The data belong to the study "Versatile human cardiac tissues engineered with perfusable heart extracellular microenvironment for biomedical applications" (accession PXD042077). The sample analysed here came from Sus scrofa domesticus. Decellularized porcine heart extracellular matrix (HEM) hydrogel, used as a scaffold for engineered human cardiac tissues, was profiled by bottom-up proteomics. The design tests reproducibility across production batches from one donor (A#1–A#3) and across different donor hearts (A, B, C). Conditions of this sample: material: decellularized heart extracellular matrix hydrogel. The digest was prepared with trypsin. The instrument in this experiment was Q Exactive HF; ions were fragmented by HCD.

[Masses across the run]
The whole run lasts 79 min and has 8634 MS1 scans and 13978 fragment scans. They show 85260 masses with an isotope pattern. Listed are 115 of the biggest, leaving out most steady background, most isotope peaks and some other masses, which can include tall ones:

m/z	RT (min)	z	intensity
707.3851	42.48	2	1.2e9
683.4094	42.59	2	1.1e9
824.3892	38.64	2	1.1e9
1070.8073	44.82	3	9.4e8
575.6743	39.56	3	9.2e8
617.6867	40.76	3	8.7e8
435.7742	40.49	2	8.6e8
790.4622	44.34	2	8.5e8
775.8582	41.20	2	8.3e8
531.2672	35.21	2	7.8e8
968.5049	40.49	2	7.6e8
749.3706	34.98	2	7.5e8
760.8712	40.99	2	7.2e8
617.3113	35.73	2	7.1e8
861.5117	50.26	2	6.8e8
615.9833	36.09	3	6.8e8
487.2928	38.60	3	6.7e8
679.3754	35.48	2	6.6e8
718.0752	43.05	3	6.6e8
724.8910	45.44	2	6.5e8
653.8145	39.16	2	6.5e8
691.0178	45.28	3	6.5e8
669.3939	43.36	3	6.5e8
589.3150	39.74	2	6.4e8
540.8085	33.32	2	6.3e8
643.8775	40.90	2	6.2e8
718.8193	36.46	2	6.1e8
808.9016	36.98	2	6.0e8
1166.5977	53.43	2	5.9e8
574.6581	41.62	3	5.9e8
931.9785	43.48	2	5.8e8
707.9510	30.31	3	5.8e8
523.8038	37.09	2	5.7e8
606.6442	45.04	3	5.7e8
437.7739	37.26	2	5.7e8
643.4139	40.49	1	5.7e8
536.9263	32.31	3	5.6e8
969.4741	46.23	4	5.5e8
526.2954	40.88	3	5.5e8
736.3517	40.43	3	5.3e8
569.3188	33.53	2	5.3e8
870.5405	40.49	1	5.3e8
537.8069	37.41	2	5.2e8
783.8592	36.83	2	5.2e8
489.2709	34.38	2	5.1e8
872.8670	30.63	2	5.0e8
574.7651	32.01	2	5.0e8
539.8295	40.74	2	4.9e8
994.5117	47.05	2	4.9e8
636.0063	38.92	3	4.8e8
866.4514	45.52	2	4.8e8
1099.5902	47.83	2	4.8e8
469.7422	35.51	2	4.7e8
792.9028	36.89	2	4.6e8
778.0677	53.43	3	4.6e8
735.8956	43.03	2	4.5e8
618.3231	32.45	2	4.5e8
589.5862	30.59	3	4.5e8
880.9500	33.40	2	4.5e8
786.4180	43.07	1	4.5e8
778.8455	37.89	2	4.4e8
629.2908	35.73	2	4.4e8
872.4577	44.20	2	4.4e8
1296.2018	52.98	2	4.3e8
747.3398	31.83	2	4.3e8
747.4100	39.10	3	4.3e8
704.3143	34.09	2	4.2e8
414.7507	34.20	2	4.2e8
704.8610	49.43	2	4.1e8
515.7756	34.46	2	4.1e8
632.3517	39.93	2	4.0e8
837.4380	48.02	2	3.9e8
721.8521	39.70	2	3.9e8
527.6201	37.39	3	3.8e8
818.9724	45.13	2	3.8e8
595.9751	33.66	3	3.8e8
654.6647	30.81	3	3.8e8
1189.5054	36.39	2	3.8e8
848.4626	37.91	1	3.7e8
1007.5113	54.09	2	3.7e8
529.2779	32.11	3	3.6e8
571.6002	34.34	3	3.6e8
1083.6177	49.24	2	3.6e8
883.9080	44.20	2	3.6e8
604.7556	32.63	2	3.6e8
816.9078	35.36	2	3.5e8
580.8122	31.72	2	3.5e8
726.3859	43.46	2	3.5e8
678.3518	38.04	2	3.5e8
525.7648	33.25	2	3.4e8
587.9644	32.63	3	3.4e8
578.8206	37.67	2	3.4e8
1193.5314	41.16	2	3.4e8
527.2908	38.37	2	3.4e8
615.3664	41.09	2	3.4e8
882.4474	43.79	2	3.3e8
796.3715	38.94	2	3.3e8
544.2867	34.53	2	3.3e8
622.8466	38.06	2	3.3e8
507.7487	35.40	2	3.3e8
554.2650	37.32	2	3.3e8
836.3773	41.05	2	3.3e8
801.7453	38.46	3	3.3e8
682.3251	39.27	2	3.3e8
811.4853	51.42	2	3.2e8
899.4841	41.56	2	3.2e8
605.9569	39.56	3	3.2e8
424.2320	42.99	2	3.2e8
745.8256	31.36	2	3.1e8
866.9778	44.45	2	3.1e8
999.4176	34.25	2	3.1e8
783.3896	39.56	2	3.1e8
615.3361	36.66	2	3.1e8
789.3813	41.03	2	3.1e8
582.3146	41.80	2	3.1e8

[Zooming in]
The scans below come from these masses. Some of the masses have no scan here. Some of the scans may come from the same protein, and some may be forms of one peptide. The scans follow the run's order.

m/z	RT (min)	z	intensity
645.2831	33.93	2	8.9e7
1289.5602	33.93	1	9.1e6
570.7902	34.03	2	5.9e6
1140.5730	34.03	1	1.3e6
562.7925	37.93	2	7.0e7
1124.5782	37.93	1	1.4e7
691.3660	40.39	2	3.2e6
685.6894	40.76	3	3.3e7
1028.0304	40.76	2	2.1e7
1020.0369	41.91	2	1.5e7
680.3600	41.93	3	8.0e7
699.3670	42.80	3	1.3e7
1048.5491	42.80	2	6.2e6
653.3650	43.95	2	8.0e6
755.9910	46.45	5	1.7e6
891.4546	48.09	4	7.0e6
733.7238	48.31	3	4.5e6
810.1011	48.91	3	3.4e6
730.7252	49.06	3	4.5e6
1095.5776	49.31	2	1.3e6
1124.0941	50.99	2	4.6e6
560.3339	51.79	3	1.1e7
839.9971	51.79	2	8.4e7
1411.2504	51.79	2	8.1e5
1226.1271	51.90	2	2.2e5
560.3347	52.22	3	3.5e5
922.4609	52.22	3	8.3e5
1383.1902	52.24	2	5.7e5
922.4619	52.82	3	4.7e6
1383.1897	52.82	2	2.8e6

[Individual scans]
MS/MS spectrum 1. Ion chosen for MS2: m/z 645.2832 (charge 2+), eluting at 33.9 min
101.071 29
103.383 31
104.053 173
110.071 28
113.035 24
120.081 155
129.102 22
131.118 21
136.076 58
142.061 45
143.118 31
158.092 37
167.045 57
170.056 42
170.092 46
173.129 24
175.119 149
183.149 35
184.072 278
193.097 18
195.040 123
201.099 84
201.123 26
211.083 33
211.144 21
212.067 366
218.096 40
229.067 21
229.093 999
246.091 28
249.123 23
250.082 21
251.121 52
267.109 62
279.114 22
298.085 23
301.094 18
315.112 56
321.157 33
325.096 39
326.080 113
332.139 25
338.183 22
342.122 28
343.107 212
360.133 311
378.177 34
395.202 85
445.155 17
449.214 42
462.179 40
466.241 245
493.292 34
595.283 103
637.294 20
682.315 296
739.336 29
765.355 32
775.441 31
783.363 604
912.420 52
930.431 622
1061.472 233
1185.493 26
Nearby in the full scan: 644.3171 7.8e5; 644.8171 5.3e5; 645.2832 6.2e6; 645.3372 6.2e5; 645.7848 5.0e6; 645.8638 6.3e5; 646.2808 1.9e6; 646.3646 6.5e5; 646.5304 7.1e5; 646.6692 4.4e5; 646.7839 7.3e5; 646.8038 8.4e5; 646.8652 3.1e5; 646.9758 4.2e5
Fragment assignments: y1 at 175.12, y2 at 338.18, y3 at 395.20, y4 at 466.24, y5 at 595.28, y6 at 682.32, y7 at 783.36, y8 at 930.43, y9 at 1061.47, b2 at 229.09, b3 at 360.13, y1-NH3 at 158.09, y2-NH3 at 321.16, y3-NH3 at 378.18, y4-NH3 at 449.21, y7-H2O at 765.36, y8-H2O at 912.42, b2-H2O at 211.08, b2-NH3 at 212.07, b3-H2O at 342.12, b3-NH3 at 343.11, a2 at 201.10, a3 at 332.14, internal NM-CO at 218.10, internal NM at 246.09, internal FT at 249.12, internal MF-CO at 251.12, internal MF at 279.11, immonium M at 104.05, immonium F at 120.08, immonium Y at 136.08
Candidates, best first:
  NNMFTSEAGYR	99%

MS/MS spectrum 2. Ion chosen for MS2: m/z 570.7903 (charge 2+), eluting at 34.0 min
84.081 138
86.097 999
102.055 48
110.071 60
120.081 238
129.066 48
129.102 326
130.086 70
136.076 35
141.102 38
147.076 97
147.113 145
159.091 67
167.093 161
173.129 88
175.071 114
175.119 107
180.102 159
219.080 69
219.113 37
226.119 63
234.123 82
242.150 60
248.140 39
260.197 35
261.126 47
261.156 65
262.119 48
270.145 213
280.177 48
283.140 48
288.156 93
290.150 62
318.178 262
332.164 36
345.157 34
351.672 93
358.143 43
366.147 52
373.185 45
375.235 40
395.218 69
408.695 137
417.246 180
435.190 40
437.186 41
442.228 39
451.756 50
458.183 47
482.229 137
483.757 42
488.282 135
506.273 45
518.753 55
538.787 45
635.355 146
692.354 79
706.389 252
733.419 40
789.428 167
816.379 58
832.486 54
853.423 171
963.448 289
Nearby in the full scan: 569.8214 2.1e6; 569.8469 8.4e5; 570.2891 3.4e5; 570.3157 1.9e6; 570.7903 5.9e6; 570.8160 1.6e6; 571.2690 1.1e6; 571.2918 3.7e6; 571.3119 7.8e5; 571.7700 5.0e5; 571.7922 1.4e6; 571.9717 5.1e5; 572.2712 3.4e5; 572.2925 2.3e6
Fragment assignments: y1 at 147.11, y2 at 261.16, y3 at 318.18, y4 at 417.25, y5 at 488.28, y6 at 635.36, y7 at 706.39, y8 at 853.42, y9²⁺ at 483.76, b2 at 175.07, b3 at 288.16, b4 at 435.19, y1-H2O at 129.10, y1-NH3 at 130.09, y8-CH4SO at 789.43, y9-CH4SO²⁺ at 451.76, b3-H2O at 270.15, b5-CH4SO at 442.23, a2 at 147.08, p-CH4SO²⁺ at 538.79, internal M[+15.9949]A at 219.08, internal AF at 219.11, internal IM[+15.9949] at 261.13, internal AFA at 290.15, internal IM[+15.9949]A at 332.16, internal M[+15.9949]AF at 366.15, internal M[+15.9949]AFA at 437.19, immonium K-NH3 at 84.08, immonium L/I at 86.10, immonium F at 120.08
Candidates, best first:
  SSIM[+15.9949]AFAVGNK	99%

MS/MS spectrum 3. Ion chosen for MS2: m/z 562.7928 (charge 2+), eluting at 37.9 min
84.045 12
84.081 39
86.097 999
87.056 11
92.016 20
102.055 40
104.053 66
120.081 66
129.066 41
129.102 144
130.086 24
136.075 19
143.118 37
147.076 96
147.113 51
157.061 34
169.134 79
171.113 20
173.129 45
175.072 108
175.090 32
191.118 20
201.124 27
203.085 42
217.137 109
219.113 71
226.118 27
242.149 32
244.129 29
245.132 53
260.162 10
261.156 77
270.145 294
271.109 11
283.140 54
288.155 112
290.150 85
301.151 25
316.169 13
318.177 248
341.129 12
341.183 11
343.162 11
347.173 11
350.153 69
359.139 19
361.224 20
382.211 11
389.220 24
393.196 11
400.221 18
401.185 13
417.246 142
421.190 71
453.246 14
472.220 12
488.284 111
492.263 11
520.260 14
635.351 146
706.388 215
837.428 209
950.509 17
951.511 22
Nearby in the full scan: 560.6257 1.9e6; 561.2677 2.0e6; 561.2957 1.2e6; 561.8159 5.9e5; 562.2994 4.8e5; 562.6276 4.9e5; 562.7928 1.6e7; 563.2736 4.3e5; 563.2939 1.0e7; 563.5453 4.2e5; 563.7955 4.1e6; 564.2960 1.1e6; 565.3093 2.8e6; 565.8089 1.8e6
Against scan 2, this peptide measures about 15.99 Da lighter. Shared peaks include scan 2's b3, y1, y2, y3, y4, y5, y6 and y7. Shifted by that mass: scan 2's y8 to 837.43.
Fragment assignments: y1 at 147.11, y2 at 261.16, y3 at 318.18, y4 at 417.25, y5 at 488.28, y6 at 635.35, y7 at 706.39, y8 at 837.43, y9 at 950.51, b2 at 175.07, b3 at 288.16, y1-H2O at 129.10, y1-NH3 at 130.09, y2-NH3 at 244.13, y3-NH3 at 301.15, y4-NH3 at 400.22, b2-H2O at 157.06, b3-H2O at 270.15, b4-H2O at 401.19, b5-H2O at 472.22, a2 at 147.08, a3 at 260.16, internal AV-CO at 143.12, internal AV at 171.11, internal SI-CO at 173.13, internal MA-CO at 175.09, internal AF-CO at 191.12, internal SI at 201.12, internal MA at 203.09, internal IM-CO at 217.14, internal AF at 219.11, internal IM at 245.13, internal AFA at 290.15, internal IMA at 316.17, internal MAF at 350.15, internal AFAV at 389.22, internal MAFA at 421.19, immonium K-NH3 at 84.08, immonium L/I at 86.10, immonium N at 87.06, immonium M at 104.05, immonium F at 120.08
Candidates, best first:
  SSIMAFAVGNK	99%

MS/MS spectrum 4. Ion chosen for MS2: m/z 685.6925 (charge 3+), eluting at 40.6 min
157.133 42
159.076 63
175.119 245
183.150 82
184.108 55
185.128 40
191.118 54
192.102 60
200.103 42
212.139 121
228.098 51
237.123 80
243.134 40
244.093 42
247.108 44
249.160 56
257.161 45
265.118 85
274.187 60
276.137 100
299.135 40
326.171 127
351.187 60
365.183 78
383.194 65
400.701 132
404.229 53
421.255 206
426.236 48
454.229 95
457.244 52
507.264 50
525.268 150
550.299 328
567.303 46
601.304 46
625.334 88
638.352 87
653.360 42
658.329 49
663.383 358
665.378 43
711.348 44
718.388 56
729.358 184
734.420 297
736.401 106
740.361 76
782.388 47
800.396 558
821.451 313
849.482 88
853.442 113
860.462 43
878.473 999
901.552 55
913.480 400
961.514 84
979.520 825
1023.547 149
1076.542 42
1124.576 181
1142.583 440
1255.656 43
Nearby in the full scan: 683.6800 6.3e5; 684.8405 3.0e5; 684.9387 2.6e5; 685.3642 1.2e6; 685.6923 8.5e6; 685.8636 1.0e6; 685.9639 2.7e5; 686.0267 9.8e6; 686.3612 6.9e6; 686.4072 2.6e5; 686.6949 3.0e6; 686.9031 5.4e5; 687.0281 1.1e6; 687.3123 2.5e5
Fragment assignments: y1 at 175.12, y2 at 274.19, y3 at 421.26, y4 at 550.30, y5 at 663.38, y6 at 734.42, y7 at 821.45, y8 at 878.47, y9 at 979.52, y10 at 1142.58, y11 at 1255.66, b2 at 276.14, b5 at 601.30, b6 at 658.33, b7 at 729.36, b7²⁺ at 365.18, b8 at 800.40, b8²⁺ at 400.70, b9 at 913.48, b9²⁺ at 457.24, b10 at 1076.54, y2-NH3 at 257.16, y3-NH3 at 404.23, y8-H2O at 860.46, y9-H2O at 961.51, y10-H2O at 1124.58, b2-CH4SO at 212.14, b7-H2O at 711.35, b8-CH4SO at 736.40, b8-H2O at 782.39, b9-CH4SO at 849.48, internal AL-CO at 157.13, internal TG at 159.08, internal AL at 185.13, internal GAA at 200.10, internal YT-CO at 237.12, internal LE at 243.13, internal DGA at 244.09, internal YT-H2O at 247.11, internal YT at 265.12, internal PLD at 326.17, internal PLDG at 383.19, internal PLDGA at 454.23, internal PLDGAA at 525.27
Candidates, best first:
  M[+15.9949]KPLDGAALYTGSALEFVR	99%

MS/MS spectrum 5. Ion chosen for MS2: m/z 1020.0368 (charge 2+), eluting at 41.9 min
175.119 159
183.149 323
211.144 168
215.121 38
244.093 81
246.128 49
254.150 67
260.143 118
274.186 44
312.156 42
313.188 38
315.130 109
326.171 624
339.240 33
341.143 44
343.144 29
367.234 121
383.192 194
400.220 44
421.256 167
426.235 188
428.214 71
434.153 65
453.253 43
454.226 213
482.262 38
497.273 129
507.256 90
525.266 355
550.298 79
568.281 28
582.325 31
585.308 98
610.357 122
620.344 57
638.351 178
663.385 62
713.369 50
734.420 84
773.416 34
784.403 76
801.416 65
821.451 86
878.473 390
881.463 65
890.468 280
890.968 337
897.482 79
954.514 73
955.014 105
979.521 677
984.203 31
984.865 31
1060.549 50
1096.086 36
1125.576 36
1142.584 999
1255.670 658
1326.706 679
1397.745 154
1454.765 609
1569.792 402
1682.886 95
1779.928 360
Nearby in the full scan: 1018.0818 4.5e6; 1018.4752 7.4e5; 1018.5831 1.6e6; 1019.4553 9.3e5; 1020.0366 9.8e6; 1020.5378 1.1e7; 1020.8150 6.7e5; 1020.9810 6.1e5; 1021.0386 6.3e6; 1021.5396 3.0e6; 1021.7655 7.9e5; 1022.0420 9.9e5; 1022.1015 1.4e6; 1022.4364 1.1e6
Against scan 4, this peptide measures about 16.00 Da lighter. Recurring here: that scan's y4, y5, y6, y7, y8, y9, y10 and y11. Moved by the same mass: that scan's b2 to 260.14, b5 to 585.31, b7 to 713.37, b8 to 784.40, b9 to 897.48.
Fragment assignments: y1 at 175.12, y2 at 274.19, y3 at 421.26, y4 at 550.30, y5 at 663.39, y6 at 734.42, y7 at 821.45, y8 at 878.47, y9 at 979.52, y10 at 1142.58, y11 at 1255.67, y12 at 1326.71, y13 at 1397.75, y14 at 1454.77, y15 at 1569.79, y16 at 1682.89, y17 at 1779.93, y17²⁺ at 890.47, y18²⁺ at 954.51, b2 at 260.14, b5 at 585.31, b7 at 713.37, b8 at 784.40, b9 at 897.48, b10 at 1060.55, y17-H2O²⁺ at 881.46, b4-NH3 at 453.25, b5-NH3 at 568.28, internal PL-CO at 183.15, internal PL at 211.14, internal DGA at 244.09, internal GAAL at 313.19, internal DGAA at 315.13, internal PLD at 326.17, internal KPL at 339.24, internal PLDG at 383.19, internal PLDGA at 454.23, internal PLDGAA at 525.27, y17²⁺+i at 890.97, y18²⁺+i at 955.01
Candidates, best first:
  MKPLDGAALYTGSALEFVR	99%

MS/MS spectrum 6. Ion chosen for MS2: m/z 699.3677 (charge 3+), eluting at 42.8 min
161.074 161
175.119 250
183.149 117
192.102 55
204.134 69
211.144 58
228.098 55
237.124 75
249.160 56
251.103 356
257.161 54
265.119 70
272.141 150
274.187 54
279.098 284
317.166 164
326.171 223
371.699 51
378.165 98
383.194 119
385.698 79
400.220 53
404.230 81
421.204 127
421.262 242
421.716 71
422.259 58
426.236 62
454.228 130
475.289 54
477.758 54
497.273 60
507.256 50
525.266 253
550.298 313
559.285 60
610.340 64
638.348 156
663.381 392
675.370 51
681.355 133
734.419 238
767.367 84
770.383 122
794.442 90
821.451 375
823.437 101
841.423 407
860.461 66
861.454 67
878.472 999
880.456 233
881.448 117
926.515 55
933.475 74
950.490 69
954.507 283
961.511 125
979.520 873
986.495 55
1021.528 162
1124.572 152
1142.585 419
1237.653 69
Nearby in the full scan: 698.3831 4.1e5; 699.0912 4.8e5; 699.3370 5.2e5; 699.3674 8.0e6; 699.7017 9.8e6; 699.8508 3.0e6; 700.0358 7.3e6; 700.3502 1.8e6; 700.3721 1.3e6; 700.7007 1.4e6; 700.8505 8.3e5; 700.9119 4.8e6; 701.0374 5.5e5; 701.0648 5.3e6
Compared with scan 5, this peptide measures about 57.02 Da heavier. Shared peaks include scan 5's y2, y4, y5, y6, y7, y8, y9 and y10. Shifted by that mass: that scan's b2 to 317.17, b7 to 770.38, b8 to 841.42, b9 to 954.51.
Fragment assignments: y1 at 175.12, y2 at 274.19, y4 at 550.30, y5 at 663.38, y6 at 734.42, y7 at 821.45, y8 at 878.47, y9 at 979.52, y10 at 1142.59, b2 at 317.17, b7 at 770.38, b7²⁺ at 385.70, b8 at 841.42, b9 at 954.51, b9²⁺ at 477.76, b10²⁺ at 559.29, y2-NH3 at 257.16, y3-NH3 at 404.23, y8-H2O at 860.46, y8-NH3 at 861.45, y9-H2O at 961.51, y10-H2O at 1124.57, y11-H2O at 1237.65, a1 at 161.07, a9 at 926.52, internal PL-CO at 183.15, internal PL at 211.14, internal YT-CO at 237.12, internal YT at 265.12, internal PLD at 326.17, internal PLDG at 383.19, internal PLDGA at 454.23, internal PLDGAA at 525.27
Candidates, best first:
  [+57.0215]-MKPLDGAALYTGSALEFVR	65%
  MK[+57.0215]PLDGAALYTGSALEFVR	5%
Too few site-determining ions to place the modification firmly.

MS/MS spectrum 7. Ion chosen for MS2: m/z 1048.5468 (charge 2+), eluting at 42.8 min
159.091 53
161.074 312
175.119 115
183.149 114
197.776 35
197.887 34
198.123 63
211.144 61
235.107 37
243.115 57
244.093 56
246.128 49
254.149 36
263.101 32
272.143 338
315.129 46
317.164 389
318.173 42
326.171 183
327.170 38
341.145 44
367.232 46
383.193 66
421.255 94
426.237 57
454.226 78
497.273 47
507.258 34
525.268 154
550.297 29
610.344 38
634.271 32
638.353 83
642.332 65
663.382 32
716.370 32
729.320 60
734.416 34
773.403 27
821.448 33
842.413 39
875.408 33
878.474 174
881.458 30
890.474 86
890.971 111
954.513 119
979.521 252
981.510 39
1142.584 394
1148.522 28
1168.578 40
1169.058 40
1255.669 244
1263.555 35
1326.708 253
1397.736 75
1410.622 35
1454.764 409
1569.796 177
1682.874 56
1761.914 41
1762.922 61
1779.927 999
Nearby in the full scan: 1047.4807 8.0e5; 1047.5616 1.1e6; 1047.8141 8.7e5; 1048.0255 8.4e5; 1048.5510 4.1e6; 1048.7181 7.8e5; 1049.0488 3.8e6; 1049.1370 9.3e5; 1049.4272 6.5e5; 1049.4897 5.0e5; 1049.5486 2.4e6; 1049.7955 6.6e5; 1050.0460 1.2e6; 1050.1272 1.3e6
Compared with scan 5, this peptide measures about 57.02 Da heavier. Recurring here: scan 5's y11, y12, y13, y14, y15, y16, y17 and y17²⁺. Shifted by that mass: scan 5's b2 to 317.16, b5 to 642.33, b9 to 954.51.
Fragment assignments: y1 at 175.12, y3 at 421.26, y4 at 550.30, y5 at 663.38, y6 at 734.42, y7 at 821.45, y8 at 878.47, y9 at 979.52, y10 at 1142.58, y11 at 1255.67, y12 at 1326.71, y13 at 1397.74, y14 at 1454.76, y15 at 1569.80, y16 at 1682.87, y17 at 1779.93, y17²⁺ at 890.47, b2 at 317.16, b5 at 642.33, b9 at 954.51, y17-H2O at 1761.91, y17-H2O²⁺ at 881.46, a1 at 161.07, internal PL-CO at 183.15, internal PL at 211.14, internal DGA at 244.09, internal DGAA at 315.13, internal PLD at 326.17, internal PLDG at 383.19, internal PLDGA at 454.23, internal PLDGAA at 525.27, y17²⁺+i at 890.97, y17-H2O+i at 1762.92
Candidates, best first:
  [+57.0215]-MKPLDGAALYTGSALEFVR	65%
  M[+57.0215]KPLDGAALYTGSALEFVR	5%
Too few site-determining ions to place the modification firmly.

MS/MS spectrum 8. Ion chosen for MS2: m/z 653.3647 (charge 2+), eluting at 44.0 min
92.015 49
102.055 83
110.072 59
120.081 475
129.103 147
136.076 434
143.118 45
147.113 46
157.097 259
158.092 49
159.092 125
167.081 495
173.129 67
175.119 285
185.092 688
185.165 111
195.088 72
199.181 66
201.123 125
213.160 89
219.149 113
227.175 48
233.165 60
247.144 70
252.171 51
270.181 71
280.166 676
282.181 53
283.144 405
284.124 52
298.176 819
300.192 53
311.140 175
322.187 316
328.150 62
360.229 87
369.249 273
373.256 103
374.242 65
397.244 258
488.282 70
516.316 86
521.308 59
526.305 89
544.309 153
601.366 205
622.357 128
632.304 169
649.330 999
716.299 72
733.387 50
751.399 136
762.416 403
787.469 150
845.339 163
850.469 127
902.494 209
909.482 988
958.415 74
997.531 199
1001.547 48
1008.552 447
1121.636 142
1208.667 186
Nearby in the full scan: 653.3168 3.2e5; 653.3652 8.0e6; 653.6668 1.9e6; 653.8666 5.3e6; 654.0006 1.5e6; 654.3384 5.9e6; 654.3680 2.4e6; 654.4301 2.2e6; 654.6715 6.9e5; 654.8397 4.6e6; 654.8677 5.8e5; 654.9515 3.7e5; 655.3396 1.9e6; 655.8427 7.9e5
Fragment assignments: y1 at 175.12, y2 at 322.19, y5 at 649.33, y6 at 762.42, y7 at 909.48, y8 at 1008.55, y9 at 1121.64, y10 at 1208.67, b2 at 185.09, b3 at 298.18, b4 at 397.24, b5 at 544.31, y1-NH3 at 158.09, y5-NH3 at 632.30, b2-H2O at 167.08, b3-H2O at 280.17, b5-H2O at 526.31, a2 at 157.10, a3 at 270.18, a4 at 369.25, a5 at 516.32, internal SL-CO at 173.13, internal LV-CO at 185.17, internal SL at 201.12, internal LV at 213.16, internal VF-CO at 219.15, internal VF at 247.14, internal SLV-H2O at 282.18, internal SLV at 300.19, internal PTE at 328.15, internal LVF at 360.23, immonium E at 102.06, immonium F at 120.08
Candidates, best first:
  PSLVFIPTEFR	99%

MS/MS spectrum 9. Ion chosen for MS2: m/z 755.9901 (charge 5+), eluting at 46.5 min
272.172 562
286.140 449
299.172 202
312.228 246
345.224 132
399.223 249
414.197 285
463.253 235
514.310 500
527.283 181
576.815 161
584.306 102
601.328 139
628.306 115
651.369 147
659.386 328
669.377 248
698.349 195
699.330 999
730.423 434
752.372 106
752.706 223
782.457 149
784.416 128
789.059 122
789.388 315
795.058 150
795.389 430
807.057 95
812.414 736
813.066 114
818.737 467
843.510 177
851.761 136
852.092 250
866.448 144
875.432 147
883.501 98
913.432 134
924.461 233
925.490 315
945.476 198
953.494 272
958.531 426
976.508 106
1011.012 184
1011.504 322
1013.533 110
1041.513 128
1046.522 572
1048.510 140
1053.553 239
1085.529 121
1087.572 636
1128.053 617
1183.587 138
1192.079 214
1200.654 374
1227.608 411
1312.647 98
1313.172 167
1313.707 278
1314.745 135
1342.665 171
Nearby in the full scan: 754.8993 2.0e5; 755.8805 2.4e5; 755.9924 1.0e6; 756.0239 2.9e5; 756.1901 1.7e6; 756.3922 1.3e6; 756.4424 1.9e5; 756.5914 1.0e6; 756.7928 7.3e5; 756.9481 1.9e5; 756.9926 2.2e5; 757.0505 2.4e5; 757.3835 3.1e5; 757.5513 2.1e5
Fragment assignments: y4 at 514.31, y5 at 651.37, y7 at 866.45, y8 at 1013.53, y15²⁺ at 953.49, y16²⁺ at 1011.01, y17²⁺ at 1046.52, y18²⁺ at 1128.05, y18³⁺ at 752.37, y19²⁺ at 1192.08, y19³⁺ at 795.06, y20²⁺ at 1227.61, y20³⁺ at 818.74, y21³⁺ at 851.76, y22²⁺ at 1312.65, y22³⁺ at 875.43, b2 at 286.14, b3 at 399.22, b5 at 584.31, b6 at 699.33, b7 at 812.41, b8 at 925.49, b9 at 1053.55, b7-NH3 at 795.39, a7 at 784.42, internal IGQ at 299.17, internal DIGQ at 414.20, y18³⁺+i at 752.71, y21³⁺+i at 852.09
Candidates, best first:
  [+57.0215]-LDIGQDLIQVAVAQYADTVRPEFYFNTHPNKR	65%
  LD[+57.0215]IGQDLIQVAVAQYADTVRPEFYFNTHPNKR	5%
Too few site-determining ions to place the modification firmly.

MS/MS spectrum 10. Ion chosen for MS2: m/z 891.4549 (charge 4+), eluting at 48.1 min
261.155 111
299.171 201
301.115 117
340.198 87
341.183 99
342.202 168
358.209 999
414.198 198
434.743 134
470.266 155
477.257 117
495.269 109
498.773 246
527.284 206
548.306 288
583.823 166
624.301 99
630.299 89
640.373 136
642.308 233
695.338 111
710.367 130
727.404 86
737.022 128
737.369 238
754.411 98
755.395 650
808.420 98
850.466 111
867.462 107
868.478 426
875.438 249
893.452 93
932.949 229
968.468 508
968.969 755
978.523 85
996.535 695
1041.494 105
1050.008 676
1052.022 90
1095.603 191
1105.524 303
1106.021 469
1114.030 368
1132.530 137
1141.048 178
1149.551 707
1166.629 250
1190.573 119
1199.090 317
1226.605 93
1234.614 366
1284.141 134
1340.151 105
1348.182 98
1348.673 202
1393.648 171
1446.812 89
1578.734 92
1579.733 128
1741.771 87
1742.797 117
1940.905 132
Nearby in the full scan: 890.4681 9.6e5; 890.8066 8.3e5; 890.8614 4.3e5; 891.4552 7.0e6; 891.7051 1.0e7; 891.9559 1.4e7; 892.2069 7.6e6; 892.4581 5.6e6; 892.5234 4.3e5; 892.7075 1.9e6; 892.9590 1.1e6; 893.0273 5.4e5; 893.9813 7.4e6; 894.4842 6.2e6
Fragment assignments: y2 at 261.16, y3 at 358.21, y4 at 495.27, y6 at 710.37, y11 at 1393.65, y14²⁺ at 875.44, y15²⁺ at 932.95, y16²⁺ at 968.47, y17²⁺ at 1050.01, y18²⁺ at 1114.03, y19²⁺ at 1149.55, y20²⁺ at 1199.09, y21²⁺ at 1234.61, y22²⁺ at 1284.14, y23²⁺ at 1348.18, b3 at 342.20, b5 at 527.28, b6 at 642.31, b7 at 755.40, b8 at 868.48, b9 at 996.54, b10 at 1095.60, b11 at 1166.63, y3-H2O at 340.20, y3-NH3 at 341.18, y4-H2O at 477.26, y17-NH3²⁺ at 1041.49, y18-NH3²⁺ at 1105.52, y19-NH3²⁺ at 1141.05, y20-NH3²⁺ at 1190.57, b6-H2O at 624.30, b7-H2O at 737.37, b8-H2O at 850.47, b9-H2O at 978.52, b14-H2O at 1446.81, internal IGQ at 299.17, internal GQD at 301.12, internal DIGQ at 414.20, y16²⁺+i at 968.97, y18-NH3²⁺+i at 1106.02, y23²⁺+i at 1348.67
Candidates, best first:
  LDIGQDLIQVAVAQYADTVRPEFYFNTHPNK	99%

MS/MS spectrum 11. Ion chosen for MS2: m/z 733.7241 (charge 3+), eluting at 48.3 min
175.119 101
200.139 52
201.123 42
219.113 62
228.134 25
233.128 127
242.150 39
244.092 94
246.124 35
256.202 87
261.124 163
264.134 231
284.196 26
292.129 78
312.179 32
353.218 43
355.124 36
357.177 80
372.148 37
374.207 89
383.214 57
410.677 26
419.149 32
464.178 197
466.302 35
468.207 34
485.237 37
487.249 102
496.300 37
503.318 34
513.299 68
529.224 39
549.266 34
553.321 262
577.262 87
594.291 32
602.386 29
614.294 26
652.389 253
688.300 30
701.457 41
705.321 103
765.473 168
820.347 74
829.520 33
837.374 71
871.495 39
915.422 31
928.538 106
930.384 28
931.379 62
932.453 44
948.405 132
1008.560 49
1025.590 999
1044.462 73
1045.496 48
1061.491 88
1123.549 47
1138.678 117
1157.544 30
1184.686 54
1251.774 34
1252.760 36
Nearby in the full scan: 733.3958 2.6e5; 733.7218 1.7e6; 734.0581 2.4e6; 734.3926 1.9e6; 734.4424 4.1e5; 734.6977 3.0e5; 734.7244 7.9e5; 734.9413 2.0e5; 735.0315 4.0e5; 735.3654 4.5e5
Fragment assignments: y1 at 175.12, y2 at 312.18, y3 at 383.21, y4 at 496.30, y5 at 553.32, y6 at 652.39, y7 at 765.47, y8 at 928.54, y9 at 1025.59, y9²⁺ at 513.30, y10 at 1138.68, b2 at 292.13, b4 at 464.18, b5 at 577.26, b6 at 705.32, b7 at 820.35, b8 at 948.41, b9 at 1061.49, y9-NH3 at 1008.56, b6-NH3 at 688.30, b8-NH3 at 931.38, b9-NH3 at 1044.46, b10-NH3 at 1157.54, a2 at 264.13, a5 at 549.27, internal PY-CO at 233.13, internal LQ at 242.15, internal QD at 244.09, internal PY at 261.12, internal DLQ at 357.18, internal QDQ at 372.15, internal LPY at 374.21, internal LQDQ at 485.24
Candidates, best first:
  [+57.0215]-SFGDLQDQLLPYIVGIAHR	70%

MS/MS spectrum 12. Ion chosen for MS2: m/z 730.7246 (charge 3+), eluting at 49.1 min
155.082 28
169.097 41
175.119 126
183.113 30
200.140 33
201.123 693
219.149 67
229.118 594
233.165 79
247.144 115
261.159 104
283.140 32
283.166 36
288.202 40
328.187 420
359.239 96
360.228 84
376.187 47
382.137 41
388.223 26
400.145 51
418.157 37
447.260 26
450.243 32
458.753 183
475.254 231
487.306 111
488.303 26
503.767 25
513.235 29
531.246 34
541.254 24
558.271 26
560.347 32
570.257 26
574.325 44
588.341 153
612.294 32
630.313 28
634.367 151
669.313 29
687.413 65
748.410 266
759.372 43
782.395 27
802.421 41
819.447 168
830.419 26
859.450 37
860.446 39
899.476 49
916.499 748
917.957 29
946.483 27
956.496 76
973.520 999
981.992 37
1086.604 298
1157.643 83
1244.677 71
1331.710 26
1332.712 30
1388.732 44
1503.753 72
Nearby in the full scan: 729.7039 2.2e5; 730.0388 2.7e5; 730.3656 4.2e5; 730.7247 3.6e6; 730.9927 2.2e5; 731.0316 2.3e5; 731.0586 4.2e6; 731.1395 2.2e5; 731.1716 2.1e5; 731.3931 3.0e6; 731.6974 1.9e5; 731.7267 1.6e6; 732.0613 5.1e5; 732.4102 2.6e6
Fragment assignments: y1 at 175.12, y2 at 288.20, y3 at 359.24, y5 at 634.37, y6 at 748.41, y7 at 819.45, y8 at 916.50, y8²⁺ at 458.75, y9 at 973.52, y10 at 1086.60, y11 at 1157.64, y12 at 1244.68, y13 at 1331.71, y14 at 1388.73, y15 at 1503.75, b2 at 229.12, b3 at 328.19, b4 at 475.25, b5 at 588.34, b6 at 687.41, b8 at 859.45, b9 at 946.48, y8-NH3 at 899.48, y8-NH3²⁺ at 450.24, y9-NH3 at 956.50, a2 at 201.12, a4 at 447.26, a5 at 560.35, internal GP at 155.08, internal PA at 169.10, internal VF-CO at 219.15, internal FL-CO at 233.17, internal VF at 247.14, internal FL at 261.16, internal PAN at 283.14, internal IVF at 360.23, internal PANFQ at 558.27, b8+i at 860.45, y13+i at 1332.71
Candidates, best first:
  DIVFLVDGSSALGPANFQAIR	99%

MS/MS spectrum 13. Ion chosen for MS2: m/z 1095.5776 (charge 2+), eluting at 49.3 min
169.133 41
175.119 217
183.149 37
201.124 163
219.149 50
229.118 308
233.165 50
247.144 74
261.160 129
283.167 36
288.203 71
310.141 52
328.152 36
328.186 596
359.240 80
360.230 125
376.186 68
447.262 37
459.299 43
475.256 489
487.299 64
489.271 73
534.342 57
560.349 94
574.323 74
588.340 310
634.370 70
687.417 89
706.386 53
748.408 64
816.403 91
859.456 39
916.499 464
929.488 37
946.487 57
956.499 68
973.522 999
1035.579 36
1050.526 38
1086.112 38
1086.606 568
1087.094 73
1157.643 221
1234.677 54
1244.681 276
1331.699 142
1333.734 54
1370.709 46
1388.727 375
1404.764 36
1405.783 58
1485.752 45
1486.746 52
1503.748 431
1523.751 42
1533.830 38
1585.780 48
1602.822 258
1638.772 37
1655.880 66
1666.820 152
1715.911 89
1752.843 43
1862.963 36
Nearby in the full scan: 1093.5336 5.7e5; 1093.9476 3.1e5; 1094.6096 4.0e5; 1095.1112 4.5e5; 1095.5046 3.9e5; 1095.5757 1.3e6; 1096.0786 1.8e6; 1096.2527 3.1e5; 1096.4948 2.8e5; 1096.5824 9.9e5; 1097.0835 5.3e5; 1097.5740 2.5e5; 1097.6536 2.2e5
The same neutral mass as scan 12, at another charge and at about the same time. The peaks in common include that scan's y8, y9, y10, y11, y12, y13, y14 and y15.
Fragment assignments: y1 at 175.12, y2 at 288.20, y3 at 359.24, y4 at 487.30, y5 at 634.37, y6 at 748.41, y8 at 916.50, y9 at 973.52, y10 at 1086.61, y11 at 1157.64, y12 at 1244.68, y13 at 1331.70, y14 at 1388.73, y15 at 1503.75, y16 at 1602.82, y17 at 1715.91, y18 at 1862.96, b2 at 229.12, b3 at 328.19, b4 at 475.26, b5 at 588.34, b8 at 859.46, b9 at 946.49, y9-NH3 at 956.50, y14-H2O at 1370.71, y15-H2O at 1485.75, a2 at 201.12, a4 at 447.26, internal VF-CO at 219.15, internal FL-CO at 233.17, internal VF at 247.14, internal FL at 261.16, internal IVF at 360.23, internal VFLV at 459.30, y15-H2O+i at 1486.75
Candidates, best first:
  DIVFLVDGSSALGPANFQAIR	99%

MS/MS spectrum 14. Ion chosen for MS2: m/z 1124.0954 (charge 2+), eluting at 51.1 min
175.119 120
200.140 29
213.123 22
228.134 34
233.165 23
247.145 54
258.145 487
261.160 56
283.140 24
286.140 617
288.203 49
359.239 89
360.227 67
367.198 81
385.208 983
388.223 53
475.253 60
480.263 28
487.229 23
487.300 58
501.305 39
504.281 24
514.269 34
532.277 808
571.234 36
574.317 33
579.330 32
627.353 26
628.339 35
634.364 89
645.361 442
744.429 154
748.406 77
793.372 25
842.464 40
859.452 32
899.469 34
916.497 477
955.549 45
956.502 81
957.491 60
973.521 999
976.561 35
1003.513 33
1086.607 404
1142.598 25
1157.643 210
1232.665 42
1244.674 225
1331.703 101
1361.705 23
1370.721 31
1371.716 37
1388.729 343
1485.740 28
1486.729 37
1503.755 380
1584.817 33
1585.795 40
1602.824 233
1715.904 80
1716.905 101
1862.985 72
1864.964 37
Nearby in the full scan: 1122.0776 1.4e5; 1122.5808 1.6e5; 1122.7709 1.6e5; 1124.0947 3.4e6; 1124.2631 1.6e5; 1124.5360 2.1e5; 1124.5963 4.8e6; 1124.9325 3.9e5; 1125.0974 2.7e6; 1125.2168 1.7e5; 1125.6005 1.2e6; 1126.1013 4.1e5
Against scan 12, this peptide measures about 57.02 Da heavier. Shared peaks include that scan's y6, y8, y9, y10, y11, y12, y14 and y15. Moved by the same mass: scan 12's b2 to 286.14, b3 to 385.21, b4 to 532.28, b5 to 645.36, b6 to 744.43.
Fragment assignments: y1 at 175.12, y2 at 288.20, y3 at 359.24, y4 at 487.30, y5 at 634.36, y6 at 748.41, y8 at 916.50, y9 at 973.52, y10 at 1086.61, y11 at 1157.64, y11²⁺ at 579.33, y12 at 1244.67, y14 at 1388.73, y15 at 1503.76, y16 at 1602.82, y17 at 1715.90, y18 at 1862.99, b2 at 286.14, b3 at 385.21, b4 at 532.28, b5 at 645.36, b6 at 744.43, b7 at 859.45, b9 at 1003.51, y8-NH3 at 899.47, y9-NH3 at 956.50, y14-H2O at 1370.72, y15-H2O at 1485.74, y15-NH3 at 1486.73, y16-H2O at 1584.82, y16-NH3 at 1585.80, b3-H2O at 367.20, b4-H2O at 514.27, b5-H2O at 627.35, a2 at 258.15, a4 at 504.28, internal FL-CO at 233.17, internal VF at 247.15, internal FL at 261.16, internal PAN at 283.14, internal IVF at 360.23, internal FLVD at 475.25, y14-H2O+i at 1371.72, y17+i at 1716.91
Candidates, best first:
  [+57.0215]-DIVFLVDGSSALGPANFQAIR	70%

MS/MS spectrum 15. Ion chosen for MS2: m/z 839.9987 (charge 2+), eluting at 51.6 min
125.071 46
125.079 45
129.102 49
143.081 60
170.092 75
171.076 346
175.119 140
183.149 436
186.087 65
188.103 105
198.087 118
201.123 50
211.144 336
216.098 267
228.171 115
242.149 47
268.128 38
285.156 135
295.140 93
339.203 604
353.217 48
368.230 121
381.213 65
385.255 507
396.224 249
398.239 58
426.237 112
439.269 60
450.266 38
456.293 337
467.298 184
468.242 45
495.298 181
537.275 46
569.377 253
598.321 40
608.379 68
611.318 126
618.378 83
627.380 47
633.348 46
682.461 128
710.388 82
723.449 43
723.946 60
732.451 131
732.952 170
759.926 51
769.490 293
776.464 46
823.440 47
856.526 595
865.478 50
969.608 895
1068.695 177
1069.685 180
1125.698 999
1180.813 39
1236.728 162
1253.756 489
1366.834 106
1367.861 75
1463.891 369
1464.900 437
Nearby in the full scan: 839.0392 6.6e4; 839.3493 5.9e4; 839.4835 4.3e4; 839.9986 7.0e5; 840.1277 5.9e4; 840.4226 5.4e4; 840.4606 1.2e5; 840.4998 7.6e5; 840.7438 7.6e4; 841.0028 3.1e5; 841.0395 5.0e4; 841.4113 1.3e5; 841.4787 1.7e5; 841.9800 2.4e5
Fragment assignments: y1 at 175.12, y3 at 385.26, y4 at 456.29, y5 at 569.38, y6 at 682.46, y7 at 769.49, y8 at 856.53, y9 at 969.61, y11 at 1125.70, y12 at 1253.76, y12²⁺ at 627.38, y13 at 1366.83, y14 at 1463.89, y14²⁺ at 732.45, b2 at 216.10, b4 at 426.24, b6 at 611.32, b7 at 710.39, y3-NH3 at 368.23, y4-NH3 at 439.27, y12-NH3 at 1236.73, y12-H2O²⁺ at 618.38, y14-H2O²⁺ at 723.45, b2-H2O at 198.09, b3-H2O at 295.14, a2 at 188.10, a3 at 285.16, a4 at 398.24, internal PL-CO at 183.15, internal QG at 186.09, internal LS at 201.12, internal PL at 211.14, internal LQ at 242.15, internal PLQ at 339.20, internal PLQG at 396.22, internal PLQGVL at 608.38, y14-H2O²⁺+i at 723.95, y14²⁺+i at 732.95, y14+i at 1464.90
Candidates, best first:
  [+57.0215]-ASPLQGVLSSLLAPLR	70%

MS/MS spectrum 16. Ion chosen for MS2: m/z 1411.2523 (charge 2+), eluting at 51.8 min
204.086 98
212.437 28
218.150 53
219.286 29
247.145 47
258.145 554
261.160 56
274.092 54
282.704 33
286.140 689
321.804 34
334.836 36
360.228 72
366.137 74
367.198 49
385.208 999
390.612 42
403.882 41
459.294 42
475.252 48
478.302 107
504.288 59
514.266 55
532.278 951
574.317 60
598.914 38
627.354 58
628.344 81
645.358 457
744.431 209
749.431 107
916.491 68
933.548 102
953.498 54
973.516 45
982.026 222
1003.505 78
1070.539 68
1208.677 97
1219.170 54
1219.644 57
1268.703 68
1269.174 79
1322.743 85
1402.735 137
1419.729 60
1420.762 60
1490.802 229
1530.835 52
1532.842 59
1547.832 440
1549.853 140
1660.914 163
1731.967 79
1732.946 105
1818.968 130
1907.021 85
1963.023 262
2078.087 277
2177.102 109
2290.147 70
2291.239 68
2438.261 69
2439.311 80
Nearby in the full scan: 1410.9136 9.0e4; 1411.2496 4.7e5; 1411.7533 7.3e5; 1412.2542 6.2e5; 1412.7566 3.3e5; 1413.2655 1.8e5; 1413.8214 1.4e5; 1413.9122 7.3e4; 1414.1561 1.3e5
Fragment assignments: y2 at 218.15, y4 at 478.30, y6 at 749.43, y8 at 933.55, y10 at 1208.68, y11 at 1322.74, y13 at 1490.80, y14 at 1547.83, y15 at 1660.91, y16 at 1731.97, y17 at 1818.97, y18²⁺ at 953.50, y19 at 1963.02, y19²⁺ at 982.03, y20 at 2078.09, y21 at 2177.10, y23²⁺ at 1219.17, y24²⁺ at 1268.70, b2 at 286.14, b3 at 385.21, b4 at 532.28, b5 at 645.36, b6 at 744.43, b8 at 916.49, b9 at 1003.51, y14-NH3 at 1530.84, y19-NH3²⁺ at 973.52, b3-H2O at 367.20, b4-H2O at 514.27, b5-H2O at 627.35, a2 at 258.15, p-NH3²⁺ at 1402.74, internal VF at 247.15, internal FL at 261.16, internal IVF at 360.23, internal VFLV at 459.29, internal FLVD at 475.25
Candidates, best first:
  [+57.0215]-DIVFLVDGSSALGPANFQAIRDFIAK	70%

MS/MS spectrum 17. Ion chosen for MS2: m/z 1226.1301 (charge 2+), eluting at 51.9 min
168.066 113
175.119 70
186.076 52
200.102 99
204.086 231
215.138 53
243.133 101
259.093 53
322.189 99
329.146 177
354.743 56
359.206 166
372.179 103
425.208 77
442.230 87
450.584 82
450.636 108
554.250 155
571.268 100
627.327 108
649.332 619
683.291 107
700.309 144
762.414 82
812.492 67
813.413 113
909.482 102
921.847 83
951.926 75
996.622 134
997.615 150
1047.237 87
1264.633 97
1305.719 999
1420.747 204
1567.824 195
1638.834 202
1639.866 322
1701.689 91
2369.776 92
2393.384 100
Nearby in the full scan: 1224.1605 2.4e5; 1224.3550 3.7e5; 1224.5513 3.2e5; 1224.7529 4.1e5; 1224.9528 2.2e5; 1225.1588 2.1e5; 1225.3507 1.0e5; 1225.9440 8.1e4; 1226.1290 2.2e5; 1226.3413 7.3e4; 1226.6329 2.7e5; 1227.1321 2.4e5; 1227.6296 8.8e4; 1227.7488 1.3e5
Against scan 8, the neutral mass is about 1145.53 Da heavier. The peaks in common include that scan's y1, y2, y5, y6 and y7.
Fragment assignments: y1 at 175.12, y2 at 322.19, y5 at 649.33, y6 at 762.41, y7 at 909.48, y11 at 1305.72, y12 at 1420.75, y13 at 1567.82, y14 at 1638.83, b2 at 200.10, b3 at 329.15, b4 at 442.23, b5 at 571.27, b6 at 700.31, b4-NH3 at 425.21, b5-NH3 at 554.25, b6-NH3 at 683.29, internal EL-CO at 215.14, internal EL at 243.13, internal EE at 259.09, internal ELE at 372.18
Candidates, best first:
  QAELEEIAFDPSLVFIPTEFR	99%

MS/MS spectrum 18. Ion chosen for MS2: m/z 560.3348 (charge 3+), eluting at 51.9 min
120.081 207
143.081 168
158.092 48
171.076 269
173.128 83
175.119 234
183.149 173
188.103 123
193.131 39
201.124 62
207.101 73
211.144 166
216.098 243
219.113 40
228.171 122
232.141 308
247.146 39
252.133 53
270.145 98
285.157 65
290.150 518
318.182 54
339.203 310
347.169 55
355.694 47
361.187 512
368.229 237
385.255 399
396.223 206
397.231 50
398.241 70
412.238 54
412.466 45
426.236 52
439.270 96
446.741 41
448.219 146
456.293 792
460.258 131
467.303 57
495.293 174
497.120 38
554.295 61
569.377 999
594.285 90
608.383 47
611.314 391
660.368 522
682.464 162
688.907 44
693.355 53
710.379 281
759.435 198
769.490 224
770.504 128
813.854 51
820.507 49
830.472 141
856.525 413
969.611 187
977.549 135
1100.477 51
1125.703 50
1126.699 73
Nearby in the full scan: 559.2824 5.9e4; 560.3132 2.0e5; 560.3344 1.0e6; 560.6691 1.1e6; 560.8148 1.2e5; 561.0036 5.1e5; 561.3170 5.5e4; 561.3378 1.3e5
Fragment assignments: y1 at 175.12, y3 at 385.26, y3²⁺ at 193.13, y4 at 456.29, y5 at 569.38, y6 at 682.46, y7 at 769.49, y8 at 856.53, y9 at 969.61, y11 at 1125.70, b2 at 216.10, b4 at 426.24, b5 at 554.30, b6 at 611.31, b7 at 710.38, y1-NH3 at 158.09, y3-NH3 at 368.23, y4-NH3 at 439.27, b6-NH3 at 594.29, b7-NH3 at 693.36, a2 at 188.10, a3 at 285.16, a4 at 398.24, internal LS-CO at 173.13, internal PL-CO at 183.15, internal LS at 201.12, internal PL at 211.14, internal PLQ at 339.20, internal PLQG at 396.22, internal PLQGV at 495.29
Candidates, best first:
  [+57.0215]-ASPLQGVLSSLLAPLR	60%

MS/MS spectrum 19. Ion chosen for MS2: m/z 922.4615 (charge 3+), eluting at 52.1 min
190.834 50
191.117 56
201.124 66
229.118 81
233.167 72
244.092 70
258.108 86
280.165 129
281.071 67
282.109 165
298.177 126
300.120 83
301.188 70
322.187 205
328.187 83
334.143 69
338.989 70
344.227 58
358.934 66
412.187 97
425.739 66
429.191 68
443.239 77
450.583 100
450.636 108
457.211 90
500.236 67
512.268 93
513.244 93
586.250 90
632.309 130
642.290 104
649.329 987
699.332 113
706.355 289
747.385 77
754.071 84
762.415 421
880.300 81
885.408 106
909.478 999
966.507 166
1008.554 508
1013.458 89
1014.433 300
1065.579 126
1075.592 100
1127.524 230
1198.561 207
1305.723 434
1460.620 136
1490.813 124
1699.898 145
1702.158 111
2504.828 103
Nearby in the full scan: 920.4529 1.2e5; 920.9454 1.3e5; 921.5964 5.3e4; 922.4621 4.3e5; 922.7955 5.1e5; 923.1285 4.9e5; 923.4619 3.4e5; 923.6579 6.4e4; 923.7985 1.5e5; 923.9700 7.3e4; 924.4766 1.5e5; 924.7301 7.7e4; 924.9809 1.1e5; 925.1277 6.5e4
Compared with scan 17, this peptide measures about 314.12 Da heavier. The peaks in common include that scan's y2, y5, y6, y7 and y11. Moved by the same mass: that scan's b6 to 1014.43 (b9 here).
Fragment assignments: y2 at 322.19, y5 at 649.33, y6 at 762.42, y7 at 909.48, y8 at 1008.55, y11 at 1305.72, b3 at 258.11, b5 at 457.21, b6 at 586.25, b7 at 699.33, b8 at 885.41, b9 at 1014.43, b10 at 1127.52, b11 at 1198.56, y5-NH3 at 632.31, internal SL at 201.12, internal DQ at 244.09, internal PSL-H2O at 280.17, internal DPS-H2O at 282.11, internal PSL at 298.18, internal DPS at 300.12, internal AFD at 334.14, internal AELE[+57.0215] at 500.24
Candidates, best first:
  AADQAELE[+57.0215]EIAFDPSLVFIPTEFR	60%
  AADQAELEE[+57.0215]IAFDPSLVFIPTEFR	15%
Too few site-determining ions to place the modification firmly.

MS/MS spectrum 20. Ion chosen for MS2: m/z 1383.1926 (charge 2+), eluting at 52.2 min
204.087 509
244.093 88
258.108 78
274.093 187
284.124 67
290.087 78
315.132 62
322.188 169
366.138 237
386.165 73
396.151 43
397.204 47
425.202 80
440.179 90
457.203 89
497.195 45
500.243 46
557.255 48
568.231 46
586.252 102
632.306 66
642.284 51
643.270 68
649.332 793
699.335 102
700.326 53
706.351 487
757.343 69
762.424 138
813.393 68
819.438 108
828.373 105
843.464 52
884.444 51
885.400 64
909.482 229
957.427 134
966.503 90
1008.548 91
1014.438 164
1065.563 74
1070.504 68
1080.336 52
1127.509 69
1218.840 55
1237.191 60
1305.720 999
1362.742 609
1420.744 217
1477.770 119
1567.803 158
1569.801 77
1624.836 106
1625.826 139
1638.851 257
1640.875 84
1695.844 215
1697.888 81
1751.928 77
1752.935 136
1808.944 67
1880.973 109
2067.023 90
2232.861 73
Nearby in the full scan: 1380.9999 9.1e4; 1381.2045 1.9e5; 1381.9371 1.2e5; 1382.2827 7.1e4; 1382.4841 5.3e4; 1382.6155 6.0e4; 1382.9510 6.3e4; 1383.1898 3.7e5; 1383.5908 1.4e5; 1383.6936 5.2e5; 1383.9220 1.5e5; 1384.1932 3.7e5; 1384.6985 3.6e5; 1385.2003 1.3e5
Against scan 17, the neutral mass is about 314.12 Da heavier. The peaks in common include that scan's y2, y5, y6, y7, y11, y12, y13 and y14. Shifted by that mass: scan 17's b5 to 885.40 (b8 here), b6 to 1014.44 (b9 here).
Fragment assignments: y2 at 322.19, y5 at 649.33, y6 at 762.42, y7 at 909.48, y8 at 1008.55, y11 at 1305.72, y12 at 1420.74, y13 at 1567.80, y14 at 1638.85, y15 at 1751.93, y16 at 1880.97, y17 at 2067.02, b3 at 258.11, b4 at 386.17, b5 at 457.20, b6 at 586.25, b7 at 699.34, b8 at 885.40, b9 at 1014.44, b10 at 1127.51, y5-NH3 at 632.31, b5-NH3 at 440.18, b6-H2O at 568.23, internal DQ at 244.09, internal ADQ at 315.13, y15+i at 1752.94
Candidates, best first:
  AADQAELE[+57.0215]EIAFDPSLVFIPTEFR	65%
  AADQAELEE[+57.0215]IAFDPSLVFIPTEFR	10%
Too few site-determining ions to place the modification firmly.

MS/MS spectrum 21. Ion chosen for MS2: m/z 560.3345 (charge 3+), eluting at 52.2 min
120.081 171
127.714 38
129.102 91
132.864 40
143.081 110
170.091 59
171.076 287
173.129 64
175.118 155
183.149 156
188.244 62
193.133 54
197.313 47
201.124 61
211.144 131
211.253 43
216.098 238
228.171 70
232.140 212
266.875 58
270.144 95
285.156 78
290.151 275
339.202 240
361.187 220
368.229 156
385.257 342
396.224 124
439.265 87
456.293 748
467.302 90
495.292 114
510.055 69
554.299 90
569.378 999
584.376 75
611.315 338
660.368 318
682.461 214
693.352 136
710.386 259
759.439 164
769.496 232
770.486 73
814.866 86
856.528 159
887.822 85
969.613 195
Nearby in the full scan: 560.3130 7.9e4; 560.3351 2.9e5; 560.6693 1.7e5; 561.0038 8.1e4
Fragment assignments: y1 at 175.12, y3 at 385.26, y3²⁺ at 193.13, y4 at 456.29, y5 at 569.38, y6 at 682.46, y7 at 769.50, y8 at 856.53, y9 at 969.61, b2 at 216.10, b5 at 554.30, b6 at 611.32, b7 at 710.39, y3-NH3 at 368.23, y4-NH3 at 439.27, b7-NH3 at 693.35, a3 at 285.16, internal LS-CO at 173.13, internal PL-CO at 183.15, internal LS at 201.12, internal PL at 211.14, internal PLQ at 339.20, internal PLQG at 396.22, internal PLQGV at 495.29
Candidates, best first:
  [+57.0215]-ASPLQGVLSSLLAPLR	70%

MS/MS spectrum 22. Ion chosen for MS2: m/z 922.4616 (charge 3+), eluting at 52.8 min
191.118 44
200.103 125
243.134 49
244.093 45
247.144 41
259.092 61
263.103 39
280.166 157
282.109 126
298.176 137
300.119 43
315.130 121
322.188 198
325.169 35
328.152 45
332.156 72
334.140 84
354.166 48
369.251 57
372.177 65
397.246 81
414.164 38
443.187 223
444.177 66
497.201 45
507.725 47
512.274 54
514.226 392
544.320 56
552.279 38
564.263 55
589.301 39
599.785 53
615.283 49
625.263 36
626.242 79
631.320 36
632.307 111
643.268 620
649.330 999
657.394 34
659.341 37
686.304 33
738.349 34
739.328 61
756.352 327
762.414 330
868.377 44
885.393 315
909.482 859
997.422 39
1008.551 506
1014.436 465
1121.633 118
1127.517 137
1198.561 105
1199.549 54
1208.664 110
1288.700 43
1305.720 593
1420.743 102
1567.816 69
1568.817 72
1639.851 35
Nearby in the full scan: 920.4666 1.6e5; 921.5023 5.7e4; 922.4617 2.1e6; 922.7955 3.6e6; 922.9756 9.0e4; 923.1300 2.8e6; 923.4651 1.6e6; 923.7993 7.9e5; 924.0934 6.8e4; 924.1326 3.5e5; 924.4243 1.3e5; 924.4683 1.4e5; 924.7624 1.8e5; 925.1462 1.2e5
Relative to scan 17, the neutral mass is about 314.12 Da heavier. Shared peaks include that scan's y2, y5, y6, y7, y11, y12 and y13. Shifted by that mass: scan 17's b2 to 514.23 (b5 here), b3 to 643.27 (b6 here), b4 to 756.35 (b7 here), b5 to 885.39 (b8 here), b6 to 1014.44 (b9 here).
Fragment assignments: y2 at 322.19, y4 at 552.28, y5 at 649.33, y5²⁺ at 325.17, y6 at 762.41, y7 at 909.48, y8 at 1008.55, y9 at 1121.63, y10 at 1208.66, y11 at 1305.72, y12 at 1420.74, y13 at 1567.82, b2 at 200.10, b3 at 315.13, b4 at 443.19, b5 at 514.23, b6 at 643.27, b7 at 756.35, b8 at 885.39, b9 at 1014.44, b10 at 1127.52, b11 at 1198.56, y5-H2O at 631.32, y5-NH3 at 632.31, y11-NH3 at 1288.70, b5-NH3 at 497.20, b6-H2O at 625.26, b6-NH3 at 626.24, b7-H2O at 738.35, b7-NH3 at 739.33, internal EL at 243.13, internal DQ at 244.09, internal VF at 247.14, internal EE at 259.09, internal FD at 263.10, internal PSL-H2O at 280.17, internal DPS-H2O at 282.11, internal PSL at 298.18, internal DPS at 300.12, internal PTE at 328.15, internal AFD at 334.14, internal ELE-H2O at 354.17, internal ELE at 372.18, internal PSLV at 397.25, internal PSLVFI at 657.39, y13+i at 1568.82
Candidates, best first:
  [+57.0215]-AADQAELEEIAFDPSLVFIPTEFR	70%

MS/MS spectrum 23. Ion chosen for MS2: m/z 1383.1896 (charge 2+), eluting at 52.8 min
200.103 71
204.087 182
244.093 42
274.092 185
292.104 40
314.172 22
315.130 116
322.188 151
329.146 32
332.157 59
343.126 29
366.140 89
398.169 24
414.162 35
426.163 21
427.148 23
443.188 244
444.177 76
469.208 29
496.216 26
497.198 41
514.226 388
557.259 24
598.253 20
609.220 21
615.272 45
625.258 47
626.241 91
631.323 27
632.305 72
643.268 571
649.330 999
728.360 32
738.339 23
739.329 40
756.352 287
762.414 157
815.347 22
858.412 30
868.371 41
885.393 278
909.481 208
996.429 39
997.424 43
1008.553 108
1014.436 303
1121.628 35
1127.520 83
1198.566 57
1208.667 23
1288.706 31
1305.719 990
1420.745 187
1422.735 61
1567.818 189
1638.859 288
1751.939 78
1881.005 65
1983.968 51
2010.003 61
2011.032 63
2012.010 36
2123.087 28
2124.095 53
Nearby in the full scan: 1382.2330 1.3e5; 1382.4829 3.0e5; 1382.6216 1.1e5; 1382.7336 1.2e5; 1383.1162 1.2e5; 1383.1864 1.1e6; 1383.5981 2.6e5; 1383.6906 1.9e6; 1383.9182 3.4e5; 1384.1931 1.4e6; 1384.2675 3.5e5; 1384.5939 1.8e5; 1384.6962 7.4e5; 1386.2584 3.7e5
Against scan 17, this peptide measures about 314.12 Da heavier. The peaks in common include scan 17's y2, y5, y6, y7, y11, y12, y13 and y14. Shifted by that mass: that scan's b2 to 514.23 (b5 here), b3 to 643.27 (b6 here), b4 to 756.35 (b7 here), b5 to 885.39 (b8 here), b6 to 1014.44 (b9 here).
Fragment assignments: y2 at 322.19, y5 at 649.33, y6 at 762.41, y7 at 909.48, y8 at 1008.55, y9 at 1121.63, y10 at 1208.67, y11 at 1305.72, y12 at 1420.75, y13 at 1567.82, y14 at 1638.86, y15 at 1751.94, y17 at 2010.00, y18 at 2123.09, b2 at 200.10, b3 at 315.13, b4 at 443.19, b5 at 514.23, b6 at 643.27, b7 at 756.35, b8 at 885.39, b9 at 1014.44, b10 at 1127.52, b11 at 1198.57, y5-H2O at 631.32, y5-NH3 at 632.31, b4-NH3 at 426.16, b5-H2O at 496.22, b5-NH3 at 497.20, b6-H2O at 625.26, b6-NH3 at 626.24, b7-H2O at 738.34, b7-NH3 at 739.33, b8-NH3 at 868.37, b9-H2O at 996.43, a6 at 615.27, a7 at 728.36, internal DQ at 244.09, internal AEL at 314.17, internal QAE at 329.15, b9-H2O+i at 997.42, y18+i at 2124.10
Candidates, best first:
  [+57.0215]-AADQAELEEIAFDPSLVFIPTEFR	70%

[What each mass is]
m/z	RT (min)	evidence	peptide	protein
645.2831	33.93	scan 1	NNMFTSEAGYR	COL6A3
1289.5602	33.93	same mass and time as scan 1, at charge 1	NNMFTSEAGYR	COL6A3
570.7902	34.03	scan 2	SSIM[+15.9949]AFAVGNK	COL6A3
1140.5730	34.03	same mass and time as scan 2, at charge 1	SSIM[+15.9949]AFAVGNK	COL6A3
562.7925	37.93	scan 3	SSIMAFAVGNK	COL6A3
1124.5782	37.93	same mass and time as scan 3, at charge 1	SSIMAFAVGNK	COL6A3
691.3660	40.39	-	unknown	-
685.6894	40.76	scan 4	M[+15.9949]KPLDGAALYTGSALEFVR	COL6A3
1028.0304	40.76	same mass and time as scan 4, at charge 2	M[+15.9949]KPLDGAALYTGSALEFVR	COL6A3
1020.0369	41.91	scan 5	MKPLDGAALYTGSALEFVR	COL6A3
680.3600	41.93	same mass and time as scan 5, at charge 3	MKPLDGAALYTGSALEFVR	COL6A3
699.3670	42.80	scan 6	[+57.0215]-MKPLDGAALYTGSALEFVR (uncertain)	COL6A3, if the peptide is right
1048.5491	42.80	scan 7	[+57.0215]-MKPLDGAALYTGSALEFVR (uncertain)	COL6A3, if the peptide is right
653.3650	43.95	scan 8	PSLVFIPTEFR	COL6A3
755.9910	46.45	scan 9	[+57.0215]-LDIGQDLIQVAVAQYADTVRPEFYFNTHPNKR (uncertain)	COL6A3, if the peptide is right
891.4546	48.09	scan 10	LDIGQDLIQVAVAQYADTVRPEFYFNTHPNK	COL6A3
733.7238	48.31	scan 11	[+57.0215]-SFGDLQDQLLPYIVGIAHR (uncertain)	COL6A3, if the peptide is right
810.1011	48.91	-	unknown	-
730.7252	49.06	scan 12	DIVFLVDGSSALGPANFQAIR	COL6A3
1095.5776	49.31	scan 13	DIVFLVDGSSALGPANFQAIR	COL6A3
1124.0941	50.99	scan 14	[+57.0215]-DIVFLVDGSSALGPANFQAIR (uncertain)	COL6A3, if the peptide is right
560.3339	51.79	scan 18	[+57.0215]-ASPLQGVLSSLLAPLR (uncertain)	COL6A3, if the peptide is right
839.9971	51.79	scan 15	[+57.0215]-ASPLQGVLSSLLAPLR (uncertain)	COL6A3, if the peptide is right
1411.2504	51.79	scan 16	[+57.0215]-DIVFLVDGSSALGPANFQAIRDFIAK (uncertain)	COL6A3, if the peptide is right
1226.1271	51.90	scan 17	QAELEEIAFDPSLVFIPTEFR	COL6A3
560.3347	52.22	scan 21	[+57.0215]-ASPLQGVLSSLLAPLR (uncertain)	COL6A3, if the peptide is right
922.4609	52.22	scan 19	AADQAELE[+57.0215]EIAFDPSLVFIPTEFR (uncertain)	COL6A3, if the peptide is right
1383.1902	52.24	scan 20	AADQAELE[+57.0215]EIAFDPSLVFIPTEFR (uncertain)	COL6A3, if the peptide is right
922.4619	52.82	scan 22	[+57.0215]-AADQAELEEIAFDPSLVFIPTEFR (uncertain)	COL6A3, if the peptide is right
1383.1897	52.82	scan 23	[+57.0215]-AADQAELEEIAFDPSLVFIPTEFR (uncertain)	COL6A3, if the peptide is right

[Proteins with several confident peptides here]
- Scans 1, 2, 3, 4, 5, 8, 10, 12, 13 and 17: 7 peptides of Collagen alpha-3(VI) chain (COL6A3, A0A8D0XST9). These scans cover residues 444-464, 474-504, 514-543, 574-584 and 588-608 of its 3191 residues. Scans 6, 7, 9, 11, 14, 15, 16, 18, 19, 20, 21, 22 and 23 may belong here too.